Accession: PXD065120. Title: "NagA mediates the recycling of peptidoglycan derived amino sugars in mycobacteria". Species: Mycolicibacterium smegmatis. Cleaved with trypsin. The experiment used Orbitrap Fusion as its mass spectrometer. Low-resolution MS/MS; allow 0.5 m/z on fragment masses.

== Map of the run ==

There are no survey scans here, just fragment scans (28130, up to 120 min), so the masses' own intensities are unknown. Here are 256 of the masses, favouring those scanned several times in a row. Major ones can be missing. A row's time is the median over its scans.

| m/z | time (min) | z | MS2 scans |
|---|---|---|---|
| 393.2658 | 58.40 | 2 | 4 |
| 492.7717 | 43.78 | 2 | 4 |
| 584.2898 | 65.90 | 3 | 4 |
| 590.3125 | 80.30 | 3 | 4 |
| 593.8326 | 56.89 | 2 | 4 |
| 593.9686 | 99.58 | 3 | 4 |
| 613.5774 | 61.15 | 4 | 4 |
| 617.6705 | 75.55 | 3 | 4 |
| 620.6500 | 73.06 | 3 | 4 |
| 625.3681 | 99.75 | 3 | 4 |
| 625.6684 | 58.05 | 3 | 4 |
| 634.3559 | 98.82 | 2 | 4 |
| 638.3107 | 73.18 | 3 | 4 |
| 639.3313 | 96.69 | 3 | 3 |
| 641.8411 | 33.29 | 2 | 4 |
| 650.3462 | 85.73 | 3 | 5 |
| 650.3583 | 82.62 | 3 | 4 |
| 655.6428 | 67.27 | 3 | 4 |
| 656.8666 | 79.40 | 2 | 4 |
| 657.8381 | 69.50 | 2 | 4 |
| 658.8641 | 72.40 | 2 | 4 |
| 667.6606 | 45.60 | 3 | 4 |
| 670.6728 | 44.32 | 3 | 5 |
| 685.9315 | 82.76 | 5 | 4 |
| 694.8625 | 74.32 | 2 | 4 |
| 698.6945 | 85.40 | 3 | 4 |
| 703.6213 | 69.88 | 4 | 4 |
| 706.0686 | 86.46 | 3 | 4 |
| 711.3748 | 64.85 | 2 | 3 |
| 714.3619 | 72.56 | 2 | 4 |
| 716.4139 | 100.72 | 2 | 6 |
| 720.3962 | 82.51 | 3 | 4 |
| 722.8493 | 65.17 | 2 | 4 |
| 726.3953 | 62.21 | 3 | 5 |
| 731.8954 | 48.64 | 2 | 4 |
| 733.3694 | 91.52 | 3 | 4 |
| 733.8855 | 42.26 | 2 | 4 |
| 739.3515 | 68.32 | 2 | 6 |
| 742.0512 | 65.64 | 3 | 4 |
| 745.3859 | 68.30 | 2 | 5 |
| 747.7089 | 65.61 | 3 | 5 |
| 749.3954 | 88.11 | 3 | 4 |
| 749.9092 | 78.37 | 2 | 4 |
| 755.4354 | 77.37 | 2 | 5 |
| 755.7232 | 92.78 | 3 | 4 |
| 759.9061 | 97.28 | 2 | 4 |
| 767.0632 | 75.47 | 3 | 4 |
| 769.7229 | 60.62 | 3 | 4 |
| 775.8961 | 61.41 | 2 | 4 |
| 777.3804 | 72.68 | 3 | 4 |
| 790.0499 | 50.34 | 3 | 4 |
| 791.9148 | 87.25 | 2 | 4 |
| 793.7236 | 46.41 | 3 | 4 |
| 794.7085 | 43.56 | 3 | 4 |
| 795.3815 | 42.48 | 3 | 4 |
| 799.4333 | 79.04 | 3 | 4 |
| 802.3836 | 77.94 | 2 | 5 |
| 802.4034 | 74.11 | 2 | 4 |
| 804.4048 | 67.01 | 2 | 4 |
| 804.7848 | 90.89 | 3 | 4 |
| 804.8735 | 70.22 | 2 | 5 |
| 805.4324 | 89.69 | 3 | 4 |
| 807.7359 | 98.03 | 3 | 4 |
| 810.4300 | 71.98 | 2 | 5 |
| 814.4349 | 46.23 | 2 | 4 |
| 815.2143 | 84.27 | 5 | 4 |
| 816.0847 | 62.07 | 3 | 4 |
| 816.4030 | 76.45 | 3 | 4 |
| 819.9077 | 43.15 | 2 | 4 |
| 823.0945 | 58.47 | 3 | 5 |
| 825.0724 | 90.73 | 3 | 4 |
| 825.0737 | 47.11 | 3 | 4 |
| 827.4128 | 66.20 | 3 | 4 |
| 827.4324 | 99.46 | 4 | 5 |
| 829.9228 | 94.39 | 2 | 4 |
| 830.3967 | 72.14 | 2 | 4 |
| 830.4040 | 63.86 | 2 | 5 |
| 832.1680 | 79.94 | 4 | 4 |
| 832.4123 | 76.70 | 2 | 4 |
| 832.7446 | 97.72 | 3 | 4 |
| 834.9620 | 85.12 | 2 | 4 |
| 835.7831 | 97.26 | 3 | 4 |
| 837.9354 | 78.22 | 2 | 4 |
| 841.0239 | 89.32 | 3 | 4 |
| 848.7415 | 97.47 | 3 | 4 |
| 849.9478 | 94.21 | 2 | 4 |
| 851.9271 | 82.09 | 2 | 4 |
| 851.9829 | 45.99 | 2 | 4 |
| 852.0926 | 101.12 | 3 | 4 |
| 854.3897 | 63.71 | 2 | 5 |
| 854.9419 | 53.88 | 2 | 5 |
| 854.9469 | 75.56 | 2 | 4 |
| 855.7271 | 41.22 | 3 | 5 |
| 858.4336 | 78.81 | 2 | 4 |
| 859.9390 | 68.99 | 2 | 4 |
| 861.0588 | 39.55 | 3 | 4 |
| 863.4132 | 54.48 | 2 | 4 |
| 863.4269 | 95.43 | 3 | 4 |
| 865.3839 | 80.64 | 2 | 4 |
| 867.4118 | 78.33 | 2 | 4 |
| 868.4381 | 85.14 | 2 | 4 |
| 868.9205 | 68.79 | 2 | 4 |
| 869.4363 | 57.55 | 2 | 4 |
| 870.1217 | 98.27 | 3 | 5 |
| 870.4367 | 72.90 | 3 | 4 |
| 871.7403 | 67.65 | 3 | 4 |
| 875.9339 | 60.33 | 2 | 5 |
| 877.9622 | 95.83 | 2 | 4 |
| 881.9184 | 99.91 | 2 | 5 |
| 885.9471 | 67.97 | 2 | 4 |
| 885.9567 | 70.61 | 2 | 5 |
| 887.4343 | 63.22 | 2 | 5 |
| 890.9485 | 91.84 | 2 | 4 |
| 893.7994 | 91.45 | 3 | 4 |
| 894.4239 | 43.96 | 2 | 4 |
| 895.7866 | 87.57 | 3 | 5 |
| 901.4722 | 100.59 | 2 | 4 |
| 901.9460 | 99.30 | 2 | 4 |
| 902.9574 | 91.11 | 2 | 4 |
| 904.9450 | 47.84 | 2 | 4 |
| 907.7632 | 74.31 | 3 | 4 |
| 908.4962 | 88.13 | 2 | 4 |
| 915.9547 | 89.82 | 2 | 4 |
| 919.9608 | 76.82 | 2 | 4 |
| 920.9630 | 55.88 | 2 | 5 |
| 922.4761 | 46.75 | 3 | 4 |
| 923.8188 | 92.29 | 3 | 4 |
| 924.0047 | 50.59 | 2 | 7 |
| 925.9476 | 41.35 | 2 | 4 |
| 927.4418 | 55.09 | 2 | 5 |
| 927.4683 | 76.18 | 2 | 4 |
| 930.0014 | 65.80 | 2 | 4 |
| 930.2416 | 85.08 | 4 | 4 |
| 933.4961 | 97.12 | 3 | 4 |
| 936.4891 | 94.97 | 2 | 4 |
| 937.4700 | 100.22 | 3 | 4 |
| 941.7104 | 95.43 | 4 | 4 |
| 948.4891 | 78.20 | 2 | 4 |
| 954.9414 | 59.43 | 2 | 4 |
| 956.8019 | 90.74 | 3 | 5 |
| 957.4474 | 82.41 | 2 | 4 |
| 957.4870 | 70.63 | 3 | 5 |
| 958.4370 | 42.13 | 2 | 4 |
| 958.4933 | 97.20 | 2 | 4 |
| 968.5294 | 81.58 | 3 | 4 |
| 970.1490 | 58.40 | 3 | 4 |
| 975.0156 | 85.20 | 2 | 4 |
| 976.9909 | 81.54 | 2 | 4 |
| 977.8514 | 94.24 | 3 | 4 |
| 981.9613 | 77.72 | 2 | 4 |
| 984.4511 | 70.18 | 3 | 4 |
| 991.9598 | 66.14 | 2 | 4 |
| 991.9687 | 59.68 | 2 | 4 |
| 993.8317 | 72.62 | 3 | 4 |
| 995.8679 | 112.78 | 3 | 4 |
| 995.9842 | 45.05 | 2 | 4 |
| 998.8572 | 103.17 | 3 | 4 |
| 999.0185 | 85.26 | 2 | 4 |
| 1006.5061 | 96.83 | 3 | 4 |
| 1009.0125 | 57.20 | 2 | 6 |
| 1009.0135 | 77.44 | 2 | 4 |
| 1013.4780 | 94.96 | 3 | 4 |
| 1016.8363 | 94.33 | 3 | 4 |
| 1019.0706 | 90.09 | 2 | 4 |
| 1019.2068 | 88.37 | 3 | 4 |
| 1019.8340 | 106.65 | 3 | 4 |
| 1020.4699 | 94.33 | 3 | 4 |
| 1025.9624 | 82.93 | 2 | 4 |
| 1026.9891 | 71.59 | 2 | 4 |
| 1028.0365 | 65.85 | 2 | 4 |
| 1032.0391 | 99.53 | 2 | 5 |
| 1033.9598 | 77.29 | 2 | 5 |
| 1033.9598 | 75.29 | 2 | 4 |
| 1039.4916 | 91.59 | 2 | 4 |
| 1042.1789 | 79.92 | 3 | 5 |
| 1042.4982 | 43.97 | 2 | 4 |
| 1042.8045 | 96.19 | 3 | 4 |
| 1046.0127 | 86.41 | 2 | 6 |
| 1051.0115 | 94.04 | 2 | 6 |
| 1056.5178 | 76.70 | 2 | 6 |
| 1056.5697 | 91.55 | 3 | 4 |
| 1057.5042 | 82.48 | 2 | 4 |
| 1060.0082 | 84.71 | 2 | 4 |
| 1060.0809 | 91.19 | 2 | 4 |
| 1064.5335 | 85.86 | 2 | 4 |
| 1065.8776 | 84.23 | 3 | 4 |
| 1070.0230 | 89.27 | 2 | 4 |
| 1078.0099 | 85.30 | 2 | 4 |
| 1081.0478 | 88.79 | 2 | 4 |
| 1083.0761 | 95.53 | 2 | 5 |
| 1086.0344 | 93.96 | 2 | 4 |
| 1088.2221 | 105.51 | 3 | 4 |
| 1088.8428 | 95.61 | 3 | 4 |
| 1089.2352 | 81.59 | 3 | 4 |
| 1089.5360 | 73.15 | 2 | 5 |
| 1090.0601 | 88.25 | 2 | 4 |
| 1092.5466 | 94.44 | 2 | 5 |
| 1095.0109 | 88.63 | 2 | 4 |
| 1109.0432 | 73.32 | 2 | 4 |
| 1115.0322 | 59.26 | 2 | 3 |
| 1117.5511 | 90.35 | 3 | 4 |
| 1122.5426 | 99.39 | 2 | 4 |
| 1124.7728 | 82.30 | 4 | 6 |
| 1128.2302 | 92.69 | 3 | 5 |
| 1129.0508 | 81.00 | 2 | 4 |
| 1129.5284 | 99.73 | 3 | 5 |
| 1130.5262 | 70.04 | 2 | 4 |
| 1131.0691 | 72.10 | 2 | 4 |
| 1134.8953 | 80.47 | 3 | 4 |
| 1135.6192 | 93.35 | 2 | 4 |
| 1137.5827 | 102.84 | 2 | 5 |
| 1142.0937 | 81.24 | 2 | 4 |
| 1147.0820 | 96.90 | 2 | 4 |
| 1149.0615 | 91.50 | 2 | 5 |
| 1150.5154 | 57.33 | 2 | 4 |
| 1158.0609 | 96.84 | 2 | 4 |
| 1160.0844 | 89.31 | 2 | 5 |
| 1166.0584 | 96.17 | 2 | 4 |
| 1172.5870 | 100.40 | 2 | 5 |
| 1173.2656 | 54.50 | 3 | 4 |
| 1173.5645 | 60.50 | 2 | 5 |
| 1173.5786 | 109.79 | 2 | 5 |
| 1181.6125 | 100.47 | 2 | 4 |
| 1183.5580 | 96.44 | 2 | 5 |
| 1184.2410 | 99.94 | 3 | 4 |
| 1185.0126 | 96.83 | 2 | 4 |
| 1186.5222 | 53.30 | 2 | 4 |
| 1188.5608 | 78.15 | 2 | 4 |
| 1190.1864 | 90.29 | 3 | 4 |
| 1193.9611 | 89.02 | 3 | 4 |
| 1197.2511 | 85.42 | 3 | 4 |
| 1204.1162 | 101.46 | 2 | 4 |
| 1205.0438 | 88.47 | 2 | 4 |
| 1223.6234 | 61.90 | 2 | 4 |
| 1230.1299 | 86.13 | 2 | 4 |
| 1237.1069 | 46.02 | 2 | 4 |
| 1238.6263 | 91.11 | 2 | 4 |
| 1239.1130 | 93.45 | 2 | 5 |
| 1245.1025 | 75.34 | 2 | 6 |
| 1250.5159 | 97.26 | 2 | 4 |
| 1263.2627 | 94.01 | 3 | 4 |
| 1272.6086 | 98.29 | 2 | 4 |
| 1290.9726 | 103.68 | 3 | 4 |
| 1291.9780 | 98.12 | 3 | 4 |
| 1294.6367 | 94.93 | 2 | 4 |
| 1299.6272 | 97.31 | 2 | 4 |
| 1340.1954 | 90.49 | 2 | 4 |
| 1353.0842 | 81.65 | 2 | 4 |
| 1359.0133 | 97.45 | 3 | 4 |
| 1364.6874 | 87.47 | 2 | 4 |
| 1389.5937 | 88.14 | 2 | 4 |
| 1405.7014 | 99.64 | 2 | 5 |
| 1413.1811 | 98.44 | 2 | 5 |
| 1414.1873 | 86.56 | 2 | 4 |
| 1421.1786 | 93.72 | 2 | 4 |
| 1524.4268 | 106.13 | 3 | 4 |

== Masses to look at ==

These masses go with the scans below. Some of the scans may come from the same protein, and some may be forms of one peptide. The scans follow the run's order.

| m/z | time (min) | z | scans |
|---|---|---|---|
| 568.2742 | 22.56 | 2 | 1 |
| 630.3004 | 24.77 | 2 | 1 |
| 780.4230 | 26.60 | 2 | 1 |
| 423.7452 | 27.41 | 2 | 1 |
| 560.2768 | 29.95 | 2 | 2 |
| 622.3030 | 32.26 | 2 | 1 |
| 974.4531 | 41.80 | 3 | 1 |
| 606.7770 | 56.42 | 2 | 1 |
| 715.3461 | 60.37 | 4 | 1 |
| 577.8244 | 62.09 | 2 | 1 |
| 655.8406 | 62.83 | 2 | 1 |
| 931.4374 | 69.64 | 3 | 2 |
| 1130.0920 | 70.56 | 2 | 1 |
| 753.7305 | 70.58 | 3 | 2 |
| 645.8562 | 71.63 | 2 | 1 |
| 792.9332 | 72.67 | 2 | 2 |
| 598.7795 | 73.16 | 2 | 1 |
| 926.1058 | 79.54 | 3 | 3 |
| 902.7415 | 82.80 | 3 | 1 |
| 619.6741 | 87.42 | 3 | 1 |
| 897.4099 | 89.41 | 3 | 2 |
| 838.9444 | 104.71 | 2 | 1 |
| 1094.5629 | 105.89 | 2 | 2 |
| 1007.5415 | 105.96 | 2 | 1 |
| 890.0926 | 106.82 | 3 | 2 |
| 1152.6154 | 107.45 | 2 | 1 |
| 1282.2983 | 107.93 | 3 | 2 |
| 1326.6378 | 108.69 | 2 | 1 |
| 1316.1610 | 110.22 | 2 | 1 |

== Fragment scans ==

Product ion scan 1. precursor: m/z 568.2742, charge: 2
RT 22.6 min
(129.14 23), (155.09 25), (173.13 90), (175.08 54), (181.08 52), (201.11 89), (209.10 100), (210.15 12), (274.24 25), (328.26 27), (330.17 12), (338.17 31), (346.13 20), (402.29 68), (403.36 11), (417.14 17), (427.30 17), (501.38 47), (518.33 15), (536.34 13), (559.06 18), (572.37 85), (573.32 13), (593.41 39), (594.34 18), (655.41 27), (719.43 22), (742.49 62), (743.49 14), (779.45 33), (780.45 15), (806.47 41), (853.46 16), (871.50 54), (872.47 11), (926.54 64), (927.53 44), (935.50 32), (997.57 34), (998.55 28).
Peptide: AEESM[Oxidation]AVQVR
Estimated probability: 99%
Matched peaks: 173.13 -> a2, 175.08 -> y1, 201.11 -> b2, 274.24 -> y2, 330.17 -> b3, 402.29 -> y3, 403.36 -> y3 M+1, 417.14 -> b4, 501.38 -> y4, 572.37 -> y5, 573.32 -> y5 M+1, 719.43 -> y6, 806.47 -> y7, 935.50 -> y8

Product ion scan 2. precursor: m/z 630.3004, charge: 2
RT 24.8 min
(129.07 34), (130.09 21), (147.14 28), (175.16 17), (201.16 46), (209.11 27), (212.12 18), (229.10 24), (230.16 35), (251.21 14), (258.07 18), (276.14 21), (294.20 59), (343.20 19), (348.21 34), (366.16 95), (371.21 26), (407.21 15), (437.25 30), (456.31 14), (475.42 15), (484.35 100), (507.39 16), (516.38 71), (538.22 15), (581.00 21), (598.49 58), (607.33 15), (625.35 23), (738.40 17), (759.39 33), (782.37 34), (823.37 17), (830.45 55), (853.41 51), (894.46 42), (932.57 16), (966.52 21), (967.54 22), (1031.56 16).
Peptide: DIHATDEAIM[Oxidation]K
Estimated probability: 99%
Matched peaks: 129.07 -> y1-H2O, 147.14 -> y1, 201.16 -> a2, 212.12 -> b2-NH3, 229.10 -> b2, 276.14 -> y2-H2O, 294.20 -> y2, 348.21 -> b3-H2O, 366.16 -> b3, 407.21 -> y3, 437.25 -> b4, 507.39 -> y9-H2O++, 516.38 -> y9++, 538.22 -> b5, 607.33 -> y5, 625.35 -> a6, 782.37 -> b7, 823.37 -> y7, 853.41 -> b8, 894.46 -> y8, 966.52 -> b9, 1031.56 -> y9

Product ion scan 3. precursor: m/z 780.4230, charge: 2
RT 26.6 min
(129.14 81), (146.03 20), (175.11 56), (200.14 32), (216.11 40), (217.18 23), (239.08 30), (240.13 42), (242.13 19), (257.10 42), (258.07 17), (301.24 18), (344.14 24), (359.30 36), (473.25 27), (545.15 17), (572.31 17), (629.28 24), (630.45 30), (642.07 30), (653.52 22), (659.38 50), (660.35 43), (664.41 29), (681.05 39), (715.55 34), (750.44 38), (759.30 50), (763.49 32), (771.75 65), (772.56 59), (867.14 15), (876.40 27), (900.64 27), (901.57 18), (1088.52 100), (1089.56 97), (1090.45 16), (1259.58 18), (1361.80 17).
Peptide: AKTDEDKLSVGLQR
Estimated probability: 99%
Matched peaks: 175.11 -> y1, 200.14 -> b2, 301.24 -> b3, 473.25 -> y4, 545.15 -> b5, 572.31 -> y5, 629.28 -> b12++, 630.45 -> y11++, 659.38 -> y6, 681.05 -> y12++, 771.75 -> precursor-H2O++, 900.64 -> y8, 901.57 -> y8 M+1, 1259.58 -> y11

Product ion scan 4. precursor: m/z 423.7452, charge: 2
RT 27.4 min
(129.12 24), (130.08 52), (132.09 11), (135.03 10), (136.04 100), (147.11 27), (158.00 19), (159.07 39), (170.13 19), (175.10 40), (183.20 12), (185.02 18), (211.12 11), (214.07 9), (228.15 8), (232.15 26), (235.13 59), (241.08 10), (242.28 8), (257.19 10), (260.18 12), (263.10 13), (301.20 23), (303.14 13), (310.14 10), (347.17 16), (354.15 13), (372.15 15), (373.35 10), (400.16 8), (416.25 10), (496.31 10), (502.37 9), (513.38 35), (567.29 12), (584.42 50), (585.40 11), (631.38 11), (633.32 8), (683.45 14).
Peptide: YVAPIQR
Estimated probability: 99%
Matched peaks: 175.10 -> y1, 235.13 -> a2, 257.19 -> y4++, 263.10 -> b2, 303.14 -> y2, 416.25 -> y3, 496.31 -> y4-NH3, 513.38 -> y4, 567.29 -> y5-NH3, 584.42 -> y5, 585.40 -> y5 M+1, 683.45 -> y6

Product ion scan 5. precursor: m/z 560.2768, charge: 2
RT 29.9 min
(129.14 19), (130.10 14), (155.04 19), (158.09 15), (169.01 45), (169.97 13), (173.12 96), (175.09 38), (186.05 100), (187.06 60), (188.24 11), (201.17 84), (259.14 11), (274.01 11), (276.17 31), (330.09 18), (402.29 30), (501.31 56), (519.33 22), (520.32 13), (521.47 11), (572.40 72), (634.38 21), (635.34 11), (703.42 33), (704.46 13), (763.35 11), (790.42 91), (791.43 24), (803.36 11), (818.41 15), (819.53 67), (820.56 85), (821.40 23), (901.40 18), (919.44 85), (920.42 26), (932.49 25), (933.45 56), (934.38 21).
Compared with scan 1, this peptide measures about 15.99 Da lighter. Shared peaks include scan 1's b2, b3, y1, y3, y4 and y5. Moved by the same mass: that scan's y6 to 703.42, y7 to 790.42, y8 to 919.44.
Peptide: AEESMAVQVR
Estimated probability: 99%
Matched peaks: 158.09 -> y1-NH3, 173.12 -> a2, 175.09 -> y1, 201.17 -> b2, 330.09 -> b3, 402.29 -> y3, 501.31 -> y4, 572.40 -> y5, 703.42 -> y6, 704.46 -> y6 M+1, 790.42 -> y7, 791.43 -> y7 M+1, 818.41 -> a8, 901.40 -> y8-H2O, 919.44 -> y8, 920.42 -> y8 M+1

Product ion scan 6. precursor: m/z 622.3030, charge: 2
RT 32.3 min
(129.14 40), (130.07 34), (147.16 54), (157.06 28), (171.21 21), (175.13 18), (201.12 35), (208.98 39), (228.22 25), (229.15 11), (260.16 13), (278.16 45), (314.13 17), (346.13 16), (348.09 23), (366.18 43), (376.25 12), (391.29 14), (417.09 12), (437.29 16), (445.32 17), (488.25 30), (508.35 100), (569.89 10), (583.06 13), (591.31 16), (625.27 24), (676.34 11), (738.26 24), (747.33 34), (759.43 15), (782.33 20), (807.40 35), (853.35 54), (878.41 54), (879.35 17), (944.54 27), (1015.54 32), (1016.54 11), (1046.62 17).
Against scan 2, this peptide measures about 15.99 Da lighter. The peaks in common include that scan's b2, b3, b4, b7, b8 and y1. Moved by the same mass: that scan's y2 to 278.16, y3 to 391.29, y5 to 591.31, y7 to 807.40, y8 to 878.41.
Peptide: DIHATDEAIMK
Estimated probability: 99%
Matched peaks: 129.14 -> y1-H2O, 147.16 -> y1, 201.12 -> a2, 229.15 -> b2, 260.16 -> y2-H2O, 278.16 -> y2, 348.09 -> b3-H2O, 366.18 -> b3, 391.29 -> y3, 437.29 -> b4, 445.32 -> y4-NH3, 508.35 -> y9++, 591.31 -> y5, 625.27 -> a6, 782.33 -> b7, 807.40 -> y7, 853.35 -> b8, 878.41 -> y8, 879.35 -> y8 M+1, 1015.54 -> y9, 1016.54 -> y9 M+1

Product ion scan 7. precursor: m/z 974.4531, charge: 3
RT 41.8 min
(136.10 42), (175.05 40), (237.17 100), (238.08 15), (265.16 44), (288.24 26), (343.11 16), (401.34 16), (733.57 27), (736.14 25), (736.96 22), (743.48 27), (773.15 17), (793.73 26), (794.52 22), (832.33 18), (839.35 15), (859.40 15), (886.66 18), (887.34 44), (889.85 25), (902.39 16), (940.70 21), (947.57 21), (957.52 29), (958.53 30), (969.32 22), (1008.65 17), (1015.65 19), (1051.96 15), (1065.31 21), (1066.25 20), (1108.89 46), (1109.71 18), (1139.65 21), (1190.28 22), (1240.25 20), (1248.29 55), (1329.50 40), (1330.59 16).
Peptide: TYYDYSGGTHTARPPDGSHDAAIAELR
Estimated probability: 90%
Matched peaks: 136.10 -> imm Y, 175.05 -> y1, 237.17 -> a2, 265.16 -> b2, 288.24 -> y2, 743.48 -> y7, 832.33 -> b7-H2O or y24+++, 886.66 -> y25+++, 957.52 -> y18++, 1065.31 -> y21++, 1108.89 -> y22++, 1139.65 -> y11, 1190.28 -> y23++, 1329.50 -> y25++

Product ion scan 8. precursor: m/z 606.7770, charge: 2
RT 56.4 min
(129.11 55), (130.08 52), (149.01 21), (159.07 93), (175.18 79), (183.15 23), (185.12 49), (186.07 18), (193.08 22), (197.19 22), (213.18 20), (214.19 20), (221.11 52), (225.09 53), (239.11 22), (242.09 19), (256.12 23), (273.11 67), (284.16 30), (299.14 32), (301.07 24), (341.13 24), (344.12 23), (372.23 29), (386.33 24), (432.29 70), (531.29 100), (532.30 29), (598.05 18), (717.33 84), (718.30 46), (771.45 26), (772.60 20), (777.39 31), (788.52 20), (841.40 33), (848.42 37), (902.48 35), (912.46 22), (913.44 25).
Peptide: NWASFDAM[Oxidation]VR
Estimated probability: 90%
Matched peaks: 159.07 -> imm W, 175.18 -> y1, 256.12 -> y2-H2O, 273.11 -> a2, 284.16 -> b2-NH3, 301.07 -> b2, 344.12 -> a3, 372.23 -> b3, 598.05 -> precursor-H2O++, 841.40 -> y7, 912.46 -> y8

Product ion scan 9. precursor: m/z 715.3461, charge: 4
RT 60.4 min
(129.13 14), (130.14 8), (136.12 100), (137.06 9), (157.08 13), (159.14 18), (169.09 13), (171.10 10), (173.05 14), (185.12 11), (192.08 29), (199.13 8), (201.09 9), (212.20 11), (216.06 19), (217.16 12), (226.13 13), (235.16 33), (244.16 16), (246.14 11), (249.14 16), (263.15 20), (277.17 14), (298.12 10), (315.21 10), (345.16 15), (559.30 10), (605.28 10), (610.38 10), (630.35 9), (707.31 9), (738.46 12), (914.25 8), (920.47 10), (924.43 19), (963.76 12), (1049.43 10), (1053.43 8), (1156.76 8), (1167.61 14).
Peptide: VYLATGLTDVGRPEAEHEEADMEVAR
Estimated probability: 60%
Matched peaks: 136.12 -> imm Y, 157.08 -> y1-H2O, 173.05 -> y3++, 235.16 -> a2, 246.14 -> y2, 263.15 -> b2, 345.16 -> y3, 605.28 -> y5 or b6, 920.47 -> y8, 1049.43 -> y9

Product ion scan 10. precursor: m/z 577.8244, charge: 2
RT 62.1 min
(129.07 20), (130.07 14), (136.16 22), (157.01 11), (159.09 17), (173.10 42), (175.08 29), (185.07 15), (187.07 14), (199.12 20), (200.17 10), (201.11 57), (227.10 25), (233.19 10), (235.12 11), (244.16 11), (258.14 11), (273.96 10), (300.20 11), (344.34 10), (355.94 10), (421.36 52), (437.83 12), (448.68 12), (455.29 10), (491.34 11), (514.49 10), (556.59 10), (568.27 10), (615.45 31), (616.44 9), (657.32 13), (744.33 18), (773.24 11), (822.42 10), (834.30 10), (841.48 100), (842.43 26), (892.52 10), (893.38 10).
Peptide: AEIPEVELVR
Estimated probability: 99%
Matched peaks: 157.01 -> y1-H2O, 173.10 -> a2, 175.08 -> y1, 201.11 -> b2, 421.36 -> y7++, 615.45 -> y5, 616.44 -> y5 M+1, 744.33 -> y6, 841.48 -> y7, 842.43 -> y7 M+1

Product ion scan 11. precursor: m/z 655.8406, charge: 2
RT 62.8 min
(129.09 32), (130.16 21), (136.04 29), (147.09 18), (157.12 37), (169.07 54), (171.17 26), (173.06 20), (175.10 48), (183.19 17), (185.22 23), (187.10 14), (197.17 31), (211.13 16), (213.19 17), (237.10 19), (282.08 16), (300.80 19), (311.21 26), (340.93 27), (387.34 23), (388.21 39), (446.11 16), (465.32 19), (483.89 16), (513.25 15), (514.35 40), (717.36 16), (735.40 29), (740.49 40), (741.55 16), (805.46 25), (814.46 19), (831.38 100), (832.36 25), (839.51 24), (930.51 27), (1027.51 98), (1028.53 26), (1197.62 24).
Peptide: IGIPVNYYTDR
Estimated probability: 99%
Matched peaks: 136.04 -> imm Y, 157.12 -> y1-H2O, 171.17 -> b2, 175.10 -> y1, 514.35 -> y8++, 717.36 -> y5, 814.46 -> y6-NH3, 831.38 -> y6, 832.36 -> y6 M+1, 930.51 -> y7, 1027.51 -> y8, 1028.53 -> y8 M+1, 1197.62 -> y10

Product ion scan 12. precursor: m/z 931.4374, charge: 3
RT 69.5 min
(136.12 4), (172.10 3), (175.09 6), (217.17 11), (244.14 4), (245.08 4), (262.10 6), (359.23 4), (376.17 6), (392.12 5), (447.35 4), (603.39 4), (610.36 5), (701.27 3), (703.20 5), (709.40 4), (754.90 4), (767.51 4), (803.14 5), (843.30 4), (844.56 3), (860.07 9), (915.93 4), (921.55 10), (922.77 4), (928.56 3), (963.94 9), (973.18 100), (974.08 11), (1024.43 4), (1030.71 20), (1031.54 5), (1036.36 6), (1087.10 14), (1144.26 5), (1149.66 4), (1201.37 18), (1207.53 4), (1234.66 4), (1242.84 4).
Peptide: MLM[Oxidation]NNLDPENAERPDDLVVYGGTGR
Estimated probability: 90%
Close rivals: M[Oxidation]LMNNLDPENAERPDDLVVYGGTGR - 5%
Matched peaks for the leading candidate: 136.12 -> imm Y, 175.09 -> y1, 217.17 -> a2, 245.08 -> b2, 392.12 -> b3, 447.35 -> y5, 610.36 -> y6, 709.40 -> y7, 767.51 -> y14++, 803.14 -> y15++, 860.07 -> y16++, 921.55 -> y9, 963.94 -> y18-H2O++, 973.18 -> y18++, 1030.71 -> y19++, 1036.36 -> y10, 1087.10 -> y20++, 1144.26 -> y21++, 1201.37 -> y22++

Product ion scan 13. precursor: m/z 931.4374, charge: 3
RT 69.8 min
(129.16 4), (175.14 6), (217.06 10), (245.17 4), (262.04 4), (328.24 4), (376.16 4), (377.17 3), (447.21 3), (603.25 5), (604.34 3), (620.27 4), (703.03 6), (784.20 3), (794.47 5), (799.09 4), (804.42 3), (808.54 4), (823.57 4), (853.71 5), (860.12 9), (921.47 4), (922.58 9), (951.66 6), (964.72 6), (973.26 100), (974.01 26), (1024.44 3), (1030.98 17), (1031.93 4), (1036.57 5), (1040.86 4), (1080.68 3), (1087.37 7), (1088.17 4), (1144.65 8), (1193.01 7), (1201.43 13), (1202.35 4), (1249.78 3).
The same precursor as scan 12 and at about the same time. Shared peaks include that scan's y5, y9, y10, y16++, y18++, y19++, y20++ and y22++.
Peptide: MLM[Oxidation]NNLDPENAERPDDLVVYGGTGR
Estimated probability: 90%
Close rivals: M[Oxidation]LMNNLDPENAERPDDLVVYGGTGR - 5%
Matched peaks for the leading candidate: 175.14 -> y1, 217.06 -> a2, 245.17 -> b2, 447.21 -> y5, 603.25 -> b5-NH3, 620.27 -> b5, 703.03 -> y13++, 808.54 -> y8, 860.12 -> y16++, 921.47 -> y9, 973.26 -> y18++, 1030.98 -> y19++, 1036.57 -> y10, 1087.37 -> y20++, 1201.43 -> y22++

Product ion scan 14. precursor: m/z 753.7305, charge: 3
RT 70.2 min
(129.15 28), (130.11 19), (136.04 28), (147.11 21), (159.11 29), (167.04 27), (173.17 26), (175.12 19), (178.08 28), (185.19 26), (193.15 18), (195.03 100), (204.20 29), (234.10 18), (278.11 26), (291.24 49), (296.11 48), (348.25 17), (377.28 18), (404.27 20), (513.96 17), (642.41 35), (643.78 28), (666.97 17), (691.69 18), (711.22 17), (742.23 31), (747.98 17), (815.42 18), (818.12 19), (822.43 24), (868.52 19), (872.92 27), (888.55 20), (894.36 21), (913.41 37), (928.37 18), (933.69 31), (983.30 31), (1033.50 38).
Peptide: GHTVFAEGEPGDRLYIIISGK
Estimated probability: 90%
Matched peaks: 129.15 -> y1-H2O, 136.04 -> imm Y, 147.11 -> y1, 167.04 -> a2, 195.03 -> b2, 204.20 -> y2, 278.11 -> b3-H2O, 291.24 -> y3, 296.11 -> b3, 377.28 -> b4-H2O, 404.27 -> y4, 742.23 -> b7, 747.98 -> precursor-H2O+++, 888.55 -> y8-H2O, 928.37 -> b9 or b17++, 1033.50 -> y19++

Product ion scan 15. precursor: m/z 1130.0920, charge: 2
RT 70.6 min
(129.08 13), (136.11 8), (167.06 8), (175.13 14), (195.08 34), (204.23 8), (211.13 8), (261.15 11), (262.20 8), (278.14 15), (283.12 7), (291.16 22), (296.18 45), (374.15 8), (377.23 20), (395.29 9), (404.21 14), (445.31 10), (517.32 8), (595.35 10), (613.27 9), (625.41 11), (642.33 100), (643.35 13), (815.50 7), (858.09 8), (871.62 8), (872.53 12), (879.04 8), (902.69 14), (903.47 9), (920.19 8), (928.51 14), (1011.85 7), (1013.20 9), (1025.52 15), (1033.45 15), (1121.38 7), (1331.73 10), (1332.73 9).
The same neutral mass as scan 14, in a different charge state and at about the same time. Shared peaks include scan 14's b2, b3, y2, y3 and y4.
Peptide: GHTVFAEGEPGDRLYIIISGK
Estimated probability: 99%
Matched peaks: 129.08 -> y1-H2O, 136.11 -> imm Y, 167.06 -> a2, 195.08 -> b2, 204.23 -> y2, 278.14 -> b3-H2O, 291.16 -> y3, 296.18 -> b3, 377.23 -> b4-H2O, 395.29 -> b4, 404.21 -> y4, 517.32 -> y5, 595.35 -> b6-H2O, 613.27 -> b6, 928.51 -> b9, 1025.52 -> b10, 1331.73 -> y12, 1332.73 -> y12 M+1

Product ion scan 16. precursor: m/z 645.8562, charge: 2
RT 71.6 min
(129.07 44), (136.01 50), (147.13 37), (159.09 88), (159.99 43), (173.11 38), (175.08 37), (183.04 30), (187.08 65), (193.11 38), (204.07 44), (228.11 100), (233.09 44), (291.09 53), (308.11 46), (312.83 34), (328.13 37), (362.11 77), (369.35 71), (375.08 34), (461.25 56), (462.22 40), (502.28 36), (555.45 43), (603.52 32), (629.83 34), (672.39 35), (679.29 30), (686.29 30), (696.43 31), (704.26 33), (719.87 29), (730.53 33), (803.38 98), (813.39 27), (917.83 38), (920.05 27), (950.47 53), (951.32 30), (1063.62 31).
Peptide: AGVLFNDLVASGK
Estimated probability: 99%
Matched peaks: 129.07 -> b2, 147.13 -> y1, 204.07 -> y2, 228.11 -> b3, 291.09 -> y3, 362.11 -> y4, 461.25 -> y5, 803.38 -> y8, 813.39 -> b8-NH3, 950.47 -> y9, 951.32 -> y9 M+1, 1063.62 -> y10

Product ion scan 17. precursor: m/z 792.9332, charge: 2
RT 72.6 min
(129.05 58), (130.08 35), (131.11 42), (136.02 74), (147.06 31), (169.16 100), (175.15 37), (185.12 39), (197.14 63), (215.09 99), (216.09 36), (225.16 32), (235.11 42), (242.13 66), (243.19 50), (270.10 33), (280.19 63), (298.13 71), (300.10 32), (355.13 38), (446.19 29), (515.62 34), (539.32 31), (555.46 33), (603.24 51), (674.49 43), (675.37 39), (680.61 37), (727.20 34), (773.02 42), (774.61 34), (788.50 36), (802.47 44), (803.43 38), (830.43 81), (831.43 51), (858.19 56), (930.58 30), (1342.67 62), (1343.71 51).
Peptide: IQLIASDEVAAEVAR
Estimated probability: 90%
Matched peaks: 175.15 -> y1, 225.16 -> b2-NH3, 242.13 -> b2, 355.13 -> b3, 539.32 -> b5, 1343.71 -> y13

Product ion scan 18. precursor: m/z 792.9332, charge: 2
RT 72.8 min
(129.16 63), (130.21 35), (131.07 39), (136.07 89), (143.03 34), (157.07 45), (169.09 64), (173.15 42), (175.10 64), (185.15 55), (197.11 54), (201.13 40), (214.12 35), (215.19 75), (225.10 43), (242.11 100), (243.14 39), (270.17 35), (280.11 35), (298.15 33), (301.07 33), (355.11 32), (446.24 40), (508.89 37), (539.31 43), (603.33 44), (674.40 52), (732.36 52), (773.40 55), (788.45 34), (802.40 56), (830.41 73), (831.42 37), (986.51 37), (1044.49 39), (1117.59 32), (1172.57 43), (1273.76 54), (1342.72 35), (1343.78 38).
The same precursor as scan 17 and at about the same time. The peaks in common include that scan's b2, b3, b5, y1 and y13.
Peptide: IQLIASDEVAAEVAR
Estimated probability: 90%
Matched peaks: 157.07 -> y1-H2O, 175.10 -> y1, 214.12 -> a2, 225.10 -> b2-NH3, 242.11 -> b2, 355.11 -> b3, 539.31 -> b5, 1117.59 -> y11, 1343.78 -> y13

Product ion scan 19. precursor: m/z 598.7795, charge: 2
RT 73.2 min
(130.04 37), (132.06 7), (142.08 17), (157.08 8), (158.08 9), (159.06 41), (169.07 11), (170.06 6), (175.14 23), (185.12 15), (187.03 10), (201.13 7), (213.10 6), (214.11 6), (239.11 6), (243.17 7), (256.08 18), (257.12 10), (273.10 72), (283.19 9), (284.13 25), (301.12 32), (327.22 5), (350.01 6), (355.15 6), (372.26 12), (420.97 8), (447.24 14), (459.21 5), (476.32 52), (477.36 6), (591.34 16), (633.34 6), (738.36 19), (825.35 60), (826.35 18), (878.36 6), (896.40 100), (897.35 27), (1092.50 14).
Against scan 8, the neutral mass is about 16.00 Da lighter. Recurring here: scan 8's b2, b3 and y1. Shifted by that mass: scan 8's y7 to 825.35, y8 to 896.40.
Peptide: NWASFDAMVR
Estimated probability: 99%
Matched peaks: 157.08 -> y1-H2O, 158.08 -> y1-NH3, 159.06 -> imm W, 175.14 -> y1, 256.08 -> y2-H2O, 273.10 -> a2, 283.19 -> b2-H2O, 284.13 -> b2-NH3, 301.12 -> b2, 355.15 -> b3-NH3, 372.26 -> b3, 476.32 -> y4, 477.36 -> y4 M+1, 591.34 -> y5, 738.36 -> y6, 825.35 -> y7, 826.35 -> y7 M+1, 878.36 -> y8-H2O, 896.40 -> y8, 897.35 -> y8 M+1

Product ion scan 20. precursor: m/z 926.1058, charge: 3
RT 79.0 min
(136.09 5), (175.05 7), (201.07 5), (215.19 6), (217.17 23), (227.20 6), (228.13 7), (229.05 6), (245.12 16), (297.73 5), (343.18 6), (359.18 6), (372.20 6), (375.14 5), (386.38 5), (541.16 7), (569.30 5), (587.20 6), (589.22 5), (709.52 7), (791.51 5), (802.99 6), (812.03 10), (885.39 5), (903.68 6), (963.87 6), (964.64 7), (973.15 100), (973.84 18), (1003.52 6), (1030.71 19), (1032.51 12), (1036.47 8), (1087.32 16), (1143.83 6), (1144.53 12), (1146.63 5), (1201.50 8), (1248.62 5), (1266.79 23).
Relative to scan 12, this peptide measures about 15.99 Da lighter. Recurring here: scan 12's b2, y1, y7, y10, y15++, y18++, y19++ and y20++.
Peptide: MLMNNLDPENAERPDDLVVYGGTGR
Estimated probability: 90%
Matched peaks: 136.09 -> imm Y, 175.05 -> y1, 217.17 -> a2, 227.20 -> b2-H2O, 245.12 -> b2, 372.20 -> y4-H2O, 587.20 -> b5-NH3, 709.52 -> y7, 791.51 -> y8-NH3, 802.99 -> y15++, 973.15 -> y18++, 1030.71 -> y19++, 1036.47 -> y10, 1087.32 -> y20++, 1144.53 -> y21++ or a10, 1248.62 -> y12, 1266.79 -> y23++

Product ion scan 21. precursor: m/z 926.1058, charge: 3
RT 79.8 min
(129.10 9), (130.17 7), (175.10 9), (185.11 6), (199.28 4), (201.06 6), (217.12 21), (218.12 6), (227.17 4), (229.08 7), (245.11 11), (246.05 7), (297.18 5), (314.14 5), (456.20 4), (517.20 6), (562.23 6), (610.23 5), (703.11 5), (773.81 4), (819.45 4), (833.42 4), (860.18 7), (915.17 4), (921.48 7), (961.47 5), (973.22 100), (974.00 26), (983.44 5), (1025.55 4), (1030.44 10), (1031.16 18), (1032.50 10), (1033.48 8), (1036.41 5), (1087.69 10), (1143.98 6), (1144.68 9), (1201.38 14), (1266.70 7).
Same precursor as scan 20. The peaks in common include scan 20's b2, y1, y10, y18++ and y23++.
Peptide: MLMNNLDPENAERPDDLVVYGGTGR
Estimated probability: 90%
Matched peaks: 175.10 -> y1, 217.12 -> a2, 227.17 -> b2-H2O, 245.11 -> b2, 610.23 -> y6, 703.11 -> y13++, 860.18 -> y16++, 921.48 -> y9, 973.22 -> y18++, 1025.55 -> b18-H2O++, 1030.44 -> y19++ or a9, 1036.41 -> y10, 1143.98 -> y21++, 1201.38 -> y22++, 1266.70 -> y23++

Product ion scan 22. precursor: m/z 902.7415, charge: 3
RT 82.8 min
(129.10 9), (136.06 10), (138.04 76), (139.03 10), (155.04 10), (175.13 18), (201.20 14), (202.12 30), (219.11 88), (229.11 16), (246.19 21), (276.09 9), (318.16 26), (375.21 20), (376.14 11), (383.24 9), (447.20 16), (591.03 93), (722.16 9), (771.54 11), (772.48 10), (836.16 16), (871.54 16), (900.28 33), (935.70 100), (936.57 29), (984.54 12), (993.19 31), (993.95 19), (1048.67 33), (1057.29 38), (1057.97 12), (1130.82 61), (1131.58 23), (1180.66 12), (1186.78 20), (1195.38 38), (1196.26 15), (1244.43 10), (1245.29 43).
Peptide: AM[Oxidation]VEFQDAGAEVFDYGNSIRDEAR
Estimated probability: 99%
Matched peaks: 136.06 -> imm Y, 175.13 -> y1, 219.11 -> b2, 229.11 -> y2-NH3, 246.19 -> y2, 318.16 -> b3, 375.21 -> y3, 447.20 -> b4, 591.03 -> y10++, 771.54 -> y13++, 836.16 -> y14++, 871.54 -> y15++, 900.28 -> y16++, 935.70 -> y17++, 993.19 -> y18++, 1057.29 -> y19++, 1130.82 -> y20++, 1180.66 -> y10, 1195.38 -> y21++, 1244.43 -> y22++

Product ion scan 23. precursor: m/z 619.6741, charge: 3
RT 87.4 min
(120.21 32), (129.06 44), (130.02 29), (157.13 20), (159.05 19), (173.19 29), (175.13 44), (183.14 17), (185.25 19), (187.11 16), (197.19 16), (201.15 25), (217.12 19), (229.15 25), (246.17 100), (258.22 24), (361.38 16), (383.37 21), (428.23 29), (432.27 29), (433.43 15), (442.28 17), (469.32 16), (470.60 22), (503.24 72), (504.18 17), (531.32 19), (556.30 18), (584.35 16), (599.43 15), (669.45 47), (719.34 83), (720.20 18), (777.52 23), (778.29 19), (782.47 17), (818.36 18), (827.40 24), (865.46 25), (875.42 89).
Peptide: DKLAQLLTVGVTDAADAR
Estimated probability: 99%
Matched peaks: 157.13 -> y1-H2O, 175.13 -> y1, 229.15 -> y2-NH3, 246.17 -> y2, 428.23 -> b4, 432.27 -> y4, 442.28 -> b8++, 503.24 -> y5, 504.18 -> y5 M+1, 556.30 -> b5, 669.45 -> b6, 719.34 -> y7, 720.20 -> y7 M+1, 782.47 -> b7, 818.36 -> y8, 865.46 -> b8-H2O, 875.42 -> y9

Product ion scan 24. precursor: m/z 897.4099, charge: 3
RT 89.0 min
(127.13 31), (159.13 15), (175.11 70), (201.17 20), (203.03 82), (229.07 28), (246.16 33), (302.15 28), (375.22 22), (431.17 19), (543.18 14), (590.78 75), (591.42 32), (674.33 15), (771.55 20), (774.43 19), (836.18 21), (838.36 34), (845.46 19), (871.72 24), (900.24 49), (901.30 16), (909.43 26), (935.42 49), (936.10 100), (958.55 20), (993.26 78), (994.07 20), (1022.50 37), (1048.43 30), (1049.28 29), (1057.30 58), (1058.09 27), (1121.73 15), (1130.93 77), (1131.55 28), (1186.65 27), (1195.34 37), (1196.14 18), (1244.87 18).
Compared with scan 22, the neutral mass is about 15.99 Da lighter. Shared peaks include scan 22's y15++, y16++, y17++, y18++, y19++, y20++, y21++ and y22++. Moved by the same mass: scan 22's b2 to 203.03, b3 to 302.15, b4 to 431.17.
Peptide: AMVEFQDAGAEVFDYGNSIRDEAR
Estimated probability: 99%
Matched peaks: 175.11 -> y1, 203.03 -> b2, 229.07 -> y2-NH3, 246.16 -> y2, 302.15 -> b3, 375.22 -> y3, 431.17 -> b4, 590.78 -> y10++, 771.55 -> y13++, 836.18 -> y14++, 871.72 -> y15++, 900.24 -> y16++, 935.42 -> y17++, 993.26 -> y18++, 1057.30 -> y19++, 1121.73 -> y20-H2O++, 1130.93 -> y20++, 1131.55 -> b11-H2O, 1195.34 -> y21++, 1244.87 -> y22++

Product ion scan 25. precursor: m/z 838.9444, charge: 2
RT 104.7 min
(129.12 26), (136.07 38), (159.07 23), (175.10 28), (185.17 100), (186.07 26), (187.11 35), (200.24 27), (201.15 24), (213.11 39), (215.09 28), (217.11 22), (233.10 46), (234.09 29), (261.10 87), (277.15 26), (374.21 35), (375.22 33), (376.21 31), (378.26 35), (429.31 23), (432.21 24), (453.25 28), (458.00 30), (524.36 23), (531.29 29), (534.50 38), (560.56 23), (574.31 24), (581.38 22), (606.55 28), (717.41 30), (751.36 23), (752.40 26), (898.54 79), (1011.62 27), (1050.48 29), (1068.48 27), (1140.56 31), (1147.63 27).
Peptide: MELYELPLIEVAEK
Estimated probability: 90%
Matched peaks: 129.12 -> y1-H2O, 136.07 -> imm Y, 233.10 -> a2, 261.10 -> b2, 374.21 -> b3, 429.31 -> y4-NH3, 751.36 -> a6, 898.54 -> y8, 1011.62 -> y9, 1140.56 -> y10

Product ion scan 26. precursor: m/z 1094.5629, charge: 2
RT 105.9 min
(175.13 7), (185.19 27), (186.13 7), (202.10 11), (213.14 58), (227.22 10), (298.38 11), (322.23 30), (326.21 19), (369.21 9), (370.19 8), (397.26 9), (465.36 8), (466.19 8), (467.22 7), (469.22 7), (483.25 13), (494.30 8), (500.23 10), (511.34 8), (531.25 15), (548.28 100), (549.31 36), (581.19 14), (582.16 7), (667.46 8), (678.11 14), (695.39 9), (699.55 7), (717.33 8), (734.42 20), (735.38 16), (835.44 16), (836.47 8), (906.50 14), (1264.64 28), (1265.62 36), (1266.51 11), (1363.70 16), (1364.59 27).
Peptide: VLIANSNLVGDWATWPEFR
Estimated probability: 99%
Matched peaks: 175.13 -> y1, 185.19 -> a2, 213.14 -> b2, 298.38 -> a3, 322.23 -> y2, 326.21 -> b3, 369.21 -> a4, 397.26 -> b4, 483.25 -> a5, 494.30 -> b5-NH3, 511.34 -> b5, 531.25 -> y4-NH3, 548.28 -> y4, 549.31 -> y4 M+1, 695.39 -> b7-NH3, 717.33 -> y5-NH3, 734.42 -> y5, 835.44 -> y6, 836.47 -> y6 M+1, 906.50 -> y7, 1264.64 -> y10, 1265.62 -> b12-NH3, 1266.51 -> b12-NH3 M+1, 1363.70 -> y11

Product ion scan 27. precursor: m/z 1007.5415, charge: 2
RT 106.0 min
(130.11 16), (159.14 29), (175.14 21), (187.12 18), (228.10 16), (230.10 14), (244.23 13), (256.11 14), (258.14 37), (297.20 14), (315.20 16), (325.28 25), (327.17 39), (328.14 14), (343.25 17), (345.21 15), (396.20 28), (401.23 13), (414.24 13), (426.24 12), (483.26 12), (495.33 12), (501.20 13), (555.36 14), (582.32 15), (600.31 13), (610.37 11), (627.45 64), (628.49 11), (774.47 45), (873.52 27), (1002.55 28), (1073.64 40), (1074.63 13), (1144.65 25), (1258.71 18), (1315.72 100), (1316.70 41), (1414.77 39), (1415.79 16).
Peptide: AWSVGVVGNAAEVFPELLR
Estimated probability: 99%
Matched peaks: 159.14 -> imm W, 175.14 -> y1, 230.10 -> a2, 258.14 -> b2, 327.17 -> b3-H2O, 345.21 -> b3, 401.23 -> y3, 426.24 -> b4-H2O, 483.26 -> b5-H2O, 501.20 -> b5, 582.32 -> b6-H2O, 600.31 -> b6, 610.37 -> y5-NH3, 627.45 -> y5, 628.49 -> y5 M+1, 774.47 -> y6, 873.52 -> y7, 1002.55 -> y8, 1073.64 -> y9, 1074.63 -> y9 M+1, 1144.65 -> y10, 1258.71 -> y11, 1315.72 -> y12, 1316.70 -> y12 M+1, 1414.77 -> y13, 1415.79 -> y13 M+1

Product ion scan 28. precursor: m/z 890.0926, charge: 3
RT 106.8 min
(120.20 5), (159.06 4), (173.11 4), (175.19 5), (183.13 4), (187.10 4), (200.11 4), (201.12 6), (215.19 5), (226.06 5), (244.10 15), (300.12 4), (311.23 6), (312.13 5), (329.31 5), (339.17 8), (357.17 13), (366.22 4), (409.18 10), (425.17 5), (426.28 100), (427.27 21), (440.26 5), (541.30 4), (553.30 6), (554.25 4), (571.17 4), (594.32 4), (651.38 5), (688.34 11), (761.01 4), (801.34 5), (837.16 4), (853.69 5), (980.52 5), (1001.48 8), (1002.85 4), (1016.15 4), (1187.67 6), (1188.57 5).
Peptide: ENLLTIM[Oxidation]GPSDM[Oxidation]FGELSIFDPGPR
Estimated probability: 99%
Matched peaks: 120.20 -> imm F, 175.19 -> y1, 226.06 -> b2-H2O, 244.10 -> b2, 311.23 -> y3-H2O, 329.31 -> y3, 339.17 -> b3-H2O, 357.17 -> b3, 409.18 -> y4-NH3, 426.28 -> y4, 427.27 -> y4 M+1, 541.30 -> y5, 553.30 -> b5-H2O, 688.34 -> y6, 761.01 -> b14-H2O++, 801.34 -> y7, 1001.48 -> y9

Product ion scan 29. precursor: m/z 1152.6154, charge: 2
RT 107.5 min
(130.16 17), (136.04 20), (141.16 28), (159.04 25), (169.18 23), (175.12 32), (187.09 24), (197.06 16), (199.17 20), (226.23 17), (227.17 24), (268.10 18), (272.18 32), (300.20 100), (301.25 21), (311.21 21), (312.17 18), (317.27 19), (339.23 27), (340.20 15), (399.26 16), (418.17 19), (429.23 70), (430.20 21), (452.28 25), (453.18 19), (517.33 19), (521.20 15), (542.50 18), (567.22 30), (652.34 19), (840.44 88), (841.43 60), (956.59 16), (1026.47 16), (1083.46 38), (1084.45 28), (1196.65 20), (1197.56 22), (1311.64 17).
Peptide: LWELPAGLLDLGGEPPEVTAAR
Estimated probability: 99%
Matched peaks: 159.04 -> imm W, 175.12 -> y1, 272.18 -> a2, 300.20 -> b2, 317.27 -> y3, 418.17 -> y4, 429.23 -> b3, 430.20 -> b3 M+1, 517.33 -> y5, 542.50 -> y11++ or b4, 840.44 -> y8, 841.43 -> y8 M+1, 1026.47 -> y10, 1083.46 -> y11, 1084.45 -> y11 M+1, 1196.65 -> y12, 1311.64 -> y13

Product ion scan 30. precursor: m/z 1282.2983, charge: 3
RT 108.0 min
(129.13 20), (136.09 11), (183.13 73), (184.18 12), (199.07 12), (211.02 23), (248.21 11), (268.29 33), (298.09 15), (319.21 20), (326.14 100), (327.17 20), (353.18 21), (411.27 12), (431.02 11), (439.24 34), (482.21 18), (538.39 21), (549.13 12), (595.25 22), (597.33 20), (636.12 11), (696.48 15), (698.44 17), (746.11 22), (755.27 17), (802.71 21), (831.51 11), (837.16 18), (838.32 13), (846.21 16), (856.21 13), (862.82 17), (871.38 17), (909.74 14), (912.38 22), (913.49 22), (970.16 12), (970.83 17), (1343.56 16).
Peptide: GVPIDLVTDQTSAHDPLSYLPIGISVEDWEDYATK
Estimated probability: 60%
Matched peaks: 129.13 -> a2 or y1-H2O, 136.09 -> imm Y, 248.21 -> y2, 298.09 -> b6++, 319.21 -> y3, 482.21 -> y4 or b5, 595.25 -> b6, 597.33 -> y5, 871.38 -> b17-H2O++, 912.38 -> y7

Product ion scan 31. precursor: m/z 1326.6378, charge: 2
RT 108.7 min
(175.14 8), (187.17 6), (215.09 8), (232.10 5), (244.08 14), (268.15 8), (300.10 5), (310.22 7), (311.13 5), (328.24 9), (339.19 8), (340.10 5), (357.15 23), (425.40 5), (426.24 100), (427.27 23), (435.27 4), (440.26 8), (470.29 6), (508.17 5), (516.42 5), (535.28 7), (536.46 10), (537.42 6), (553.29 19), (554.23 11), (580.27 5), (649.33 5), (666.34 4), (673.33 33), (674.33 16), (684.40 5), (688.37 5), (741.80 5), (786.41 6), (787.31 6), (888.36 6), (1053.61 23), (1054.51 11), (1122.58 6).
Against scan 28, the neutral mass is about 15.99 Da lighter. Recurring here: scan 28's b2, b3, y1, y4 and y6.
Peptide: ENLLTIMGPSDM[Oxidation]FGELSIFDPGPR
Estimated probability: 65%
Close rivals: ENLLTIM[Oxidation]GPSDMFGELSIFDPGPR - 20%
Matched peaks for the leading candidate: 175.14 -> y1, 244.08 -> b2, 339.19 -> b3-H2O, 357.15 -> b3, 426.24 -> y4, 427.27 -> y4 M+1, 470.29 -> b4, 553.29 -> b5-H2O, 666.34 -> b6-H2O, 684.40 -> b6, 688.37 -> y6, 888.36 -> y8

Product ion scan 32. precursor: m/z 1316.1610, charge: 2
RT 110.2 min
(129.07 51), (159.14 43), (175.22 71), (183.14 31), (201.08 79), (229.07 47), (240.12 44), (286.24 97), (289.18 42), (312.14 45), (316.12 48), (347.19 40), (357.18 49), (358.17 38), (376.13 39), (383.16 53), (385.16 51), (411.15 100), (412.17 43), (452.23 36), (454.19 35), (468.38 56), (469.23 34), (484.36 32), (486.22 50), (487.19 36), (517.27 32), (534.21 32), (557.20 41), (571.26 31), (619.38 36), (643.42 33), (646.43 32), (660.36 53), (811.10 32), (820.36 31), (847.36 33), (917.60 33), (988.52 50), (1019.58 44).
Peptide: DLGVTVDFAPVVDVTDAAADTVIGDR
Estimated probability: 90%
Matched peaks: 175.22 -> y1, 201.08 -> a2, 229.07 -> b2, 286.24 -> b3, 347.19 -> y3, 385.16 -> b4, 486.22 -> b5, 660.36 -> y6, 847.36 -> b8, 917.60 -> y9, 988.52 -> y10

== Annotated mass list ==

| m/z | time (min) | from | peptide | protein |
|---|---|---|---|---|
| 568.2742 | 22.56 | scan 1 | AEESM[Oxidation]AVQVR | hutU |
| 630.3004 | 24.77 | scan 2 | DIHATDEAIM[Oxidation]K | hutU |
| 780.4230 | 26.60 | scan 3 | AKTDEDKLSVGLQR | Elongation factor G-like protein (A0R6G0) |
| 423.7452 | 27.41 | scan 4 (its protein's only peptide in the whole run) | YVAPIQR | Isochorismatase hydrolase (A0R0G6) (rests on one peptide) |
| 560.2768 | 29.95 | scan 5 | AEESMAVQVR | hutU |
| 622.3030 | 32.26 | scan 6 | DIHATDEAIMK | hutU |
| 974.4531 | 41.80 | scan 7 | TYYDYSGGTHTARPPDGSHDAAIAELR | Elongation factor G-like protein (A0R6G0) |
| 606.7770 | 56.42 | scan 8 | NWASFDAM[Oxidation]VR | hutU |
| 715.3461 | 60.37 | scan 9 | VYLATGLTDVGRPEAEHEEADMEVAR (uncertain) | NTP pyrophosphohydrolase including oxidative damage repair enzymes (I7G3I3), if the peptide is right |
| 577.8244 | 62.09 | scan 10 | AEIPEVELVR | Elongation factor G-like protein (A0R6G0) |
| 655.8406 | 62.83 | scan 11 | IGIPVNYYTDR | amiD |
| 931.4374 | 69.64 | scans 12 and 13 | MLM[Oxidation]NNLDPENAERPDDLVVYGGTGR (site uncertain) | hutU |
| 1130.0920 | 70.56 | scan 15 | GHTVFAEGEPGDRLYIIISGK | CRP-like cAMP-activated global transcriptional regulator (I7GFH6) |
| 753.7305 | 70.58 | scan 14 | GHTVFAEGEPGDRLYIIISGK | CRP-like cAMP-activated global transcriptional regulator (I7GFH6) |
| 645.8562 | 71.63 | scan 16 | AGVLFNDLVASGK | hutU |
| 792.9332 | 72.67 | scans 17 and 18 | IQLIASDEVAAEVAR | NmrA-like protein (I7FJ02) |
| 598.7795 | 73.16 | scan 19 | NWASFDAMVR | hutU |
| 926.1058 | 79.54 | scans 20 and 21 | MLMNNLDPENAERPDDLVVYGGTGR | hutU |
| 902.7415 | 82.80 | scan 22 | AM[Oxidation]VEFQDAGAEVFDYGNSIRDEAR | hutU |
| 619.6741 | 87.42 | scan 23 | DKLAQLLTVGVTDAADAR | beta-N-acetylhexosaminidase (A0QPD6) |
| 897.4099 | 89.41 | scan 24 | AMVEFQDAGAEVFDYGNSIRDEAR | hutU |
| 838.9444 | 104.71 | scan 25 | MELYELPLIEVAEK | amiD |
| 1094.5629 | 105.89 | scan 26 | VLIANSNLVGDWATWPEFR | hutU |
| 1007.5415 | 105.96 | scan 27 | AWSVGVVGNAAEVFPELLR | hutU |
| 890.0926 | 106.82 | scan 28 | ENLLTIM[Oxidation]GPSDM[Oxidation]FGELSIFDPGPR | CRP-like cAMP-activated global transcriptional regulator (I7GFH6) |
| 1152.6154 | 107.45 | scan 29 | LWELPAGLLDLGGEPPEVTAAR | NTP pyrophosphohydrolase including oxidative damage repair enzymes (I7G3I3) |
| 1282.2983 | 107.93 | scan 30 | GVPIDLVTDQTSAHDPLSYLPIGISVEDWEDYATK (uncertain) | hutU, if the peptide is right |
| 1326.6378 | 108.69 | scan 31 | ENLLTIMGPSDM[Oxidation]FGELSIFDPGPR (site uncertain) | CRP-like cAMP-activated global transcriptional regulator (I7GFH6) |
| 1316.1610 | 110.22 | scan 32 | DLGVTVDFAPVVDVTDAAADTVIGDR | beta-N-acetylhexosaminidase (A0QPD6) |

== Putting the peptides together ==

- Scans 1, 2, 5, 6, 8, 12, 13, 16, 19, 20, 21, 22, 24, 26 and 27: 8 peptides of Urocanate hydratase (hutU, A0QRN3). These scans cover residues 28-52, 56-65, 96-114, 230-248, 293-326, 366-376 and 415-427 of its 552 residues. Scan 30 may belong here too.
- Scans 3, 7 and 10: 3 peptides of Elongation factor G-like protein (MSMEG_6535, A0R6G0). These scans cover residues 195-221, 454-467 and 685-694 of its 731 residues.
- Scans 11 and 25: 2 peptides of Amidase (amiD, I7FF89). These scans cover residues 1-14 and 256-266 of its 468 residues.
- Scans 14, 15, 28 and 31: 2 peptides of CRP-like cAMP-activated global transcriptional regulator (MSMEI_6029, I7GFH6). These scans cover residues 34-54 and 66-89 of its 224 residues.
- Scans 23 and 32: 2 peptides of beta-N-acetylhexosaminidase (MSMEG_0361, A0QPD6). These scans cover residues 65-82 and 170-195 of its 387 residues.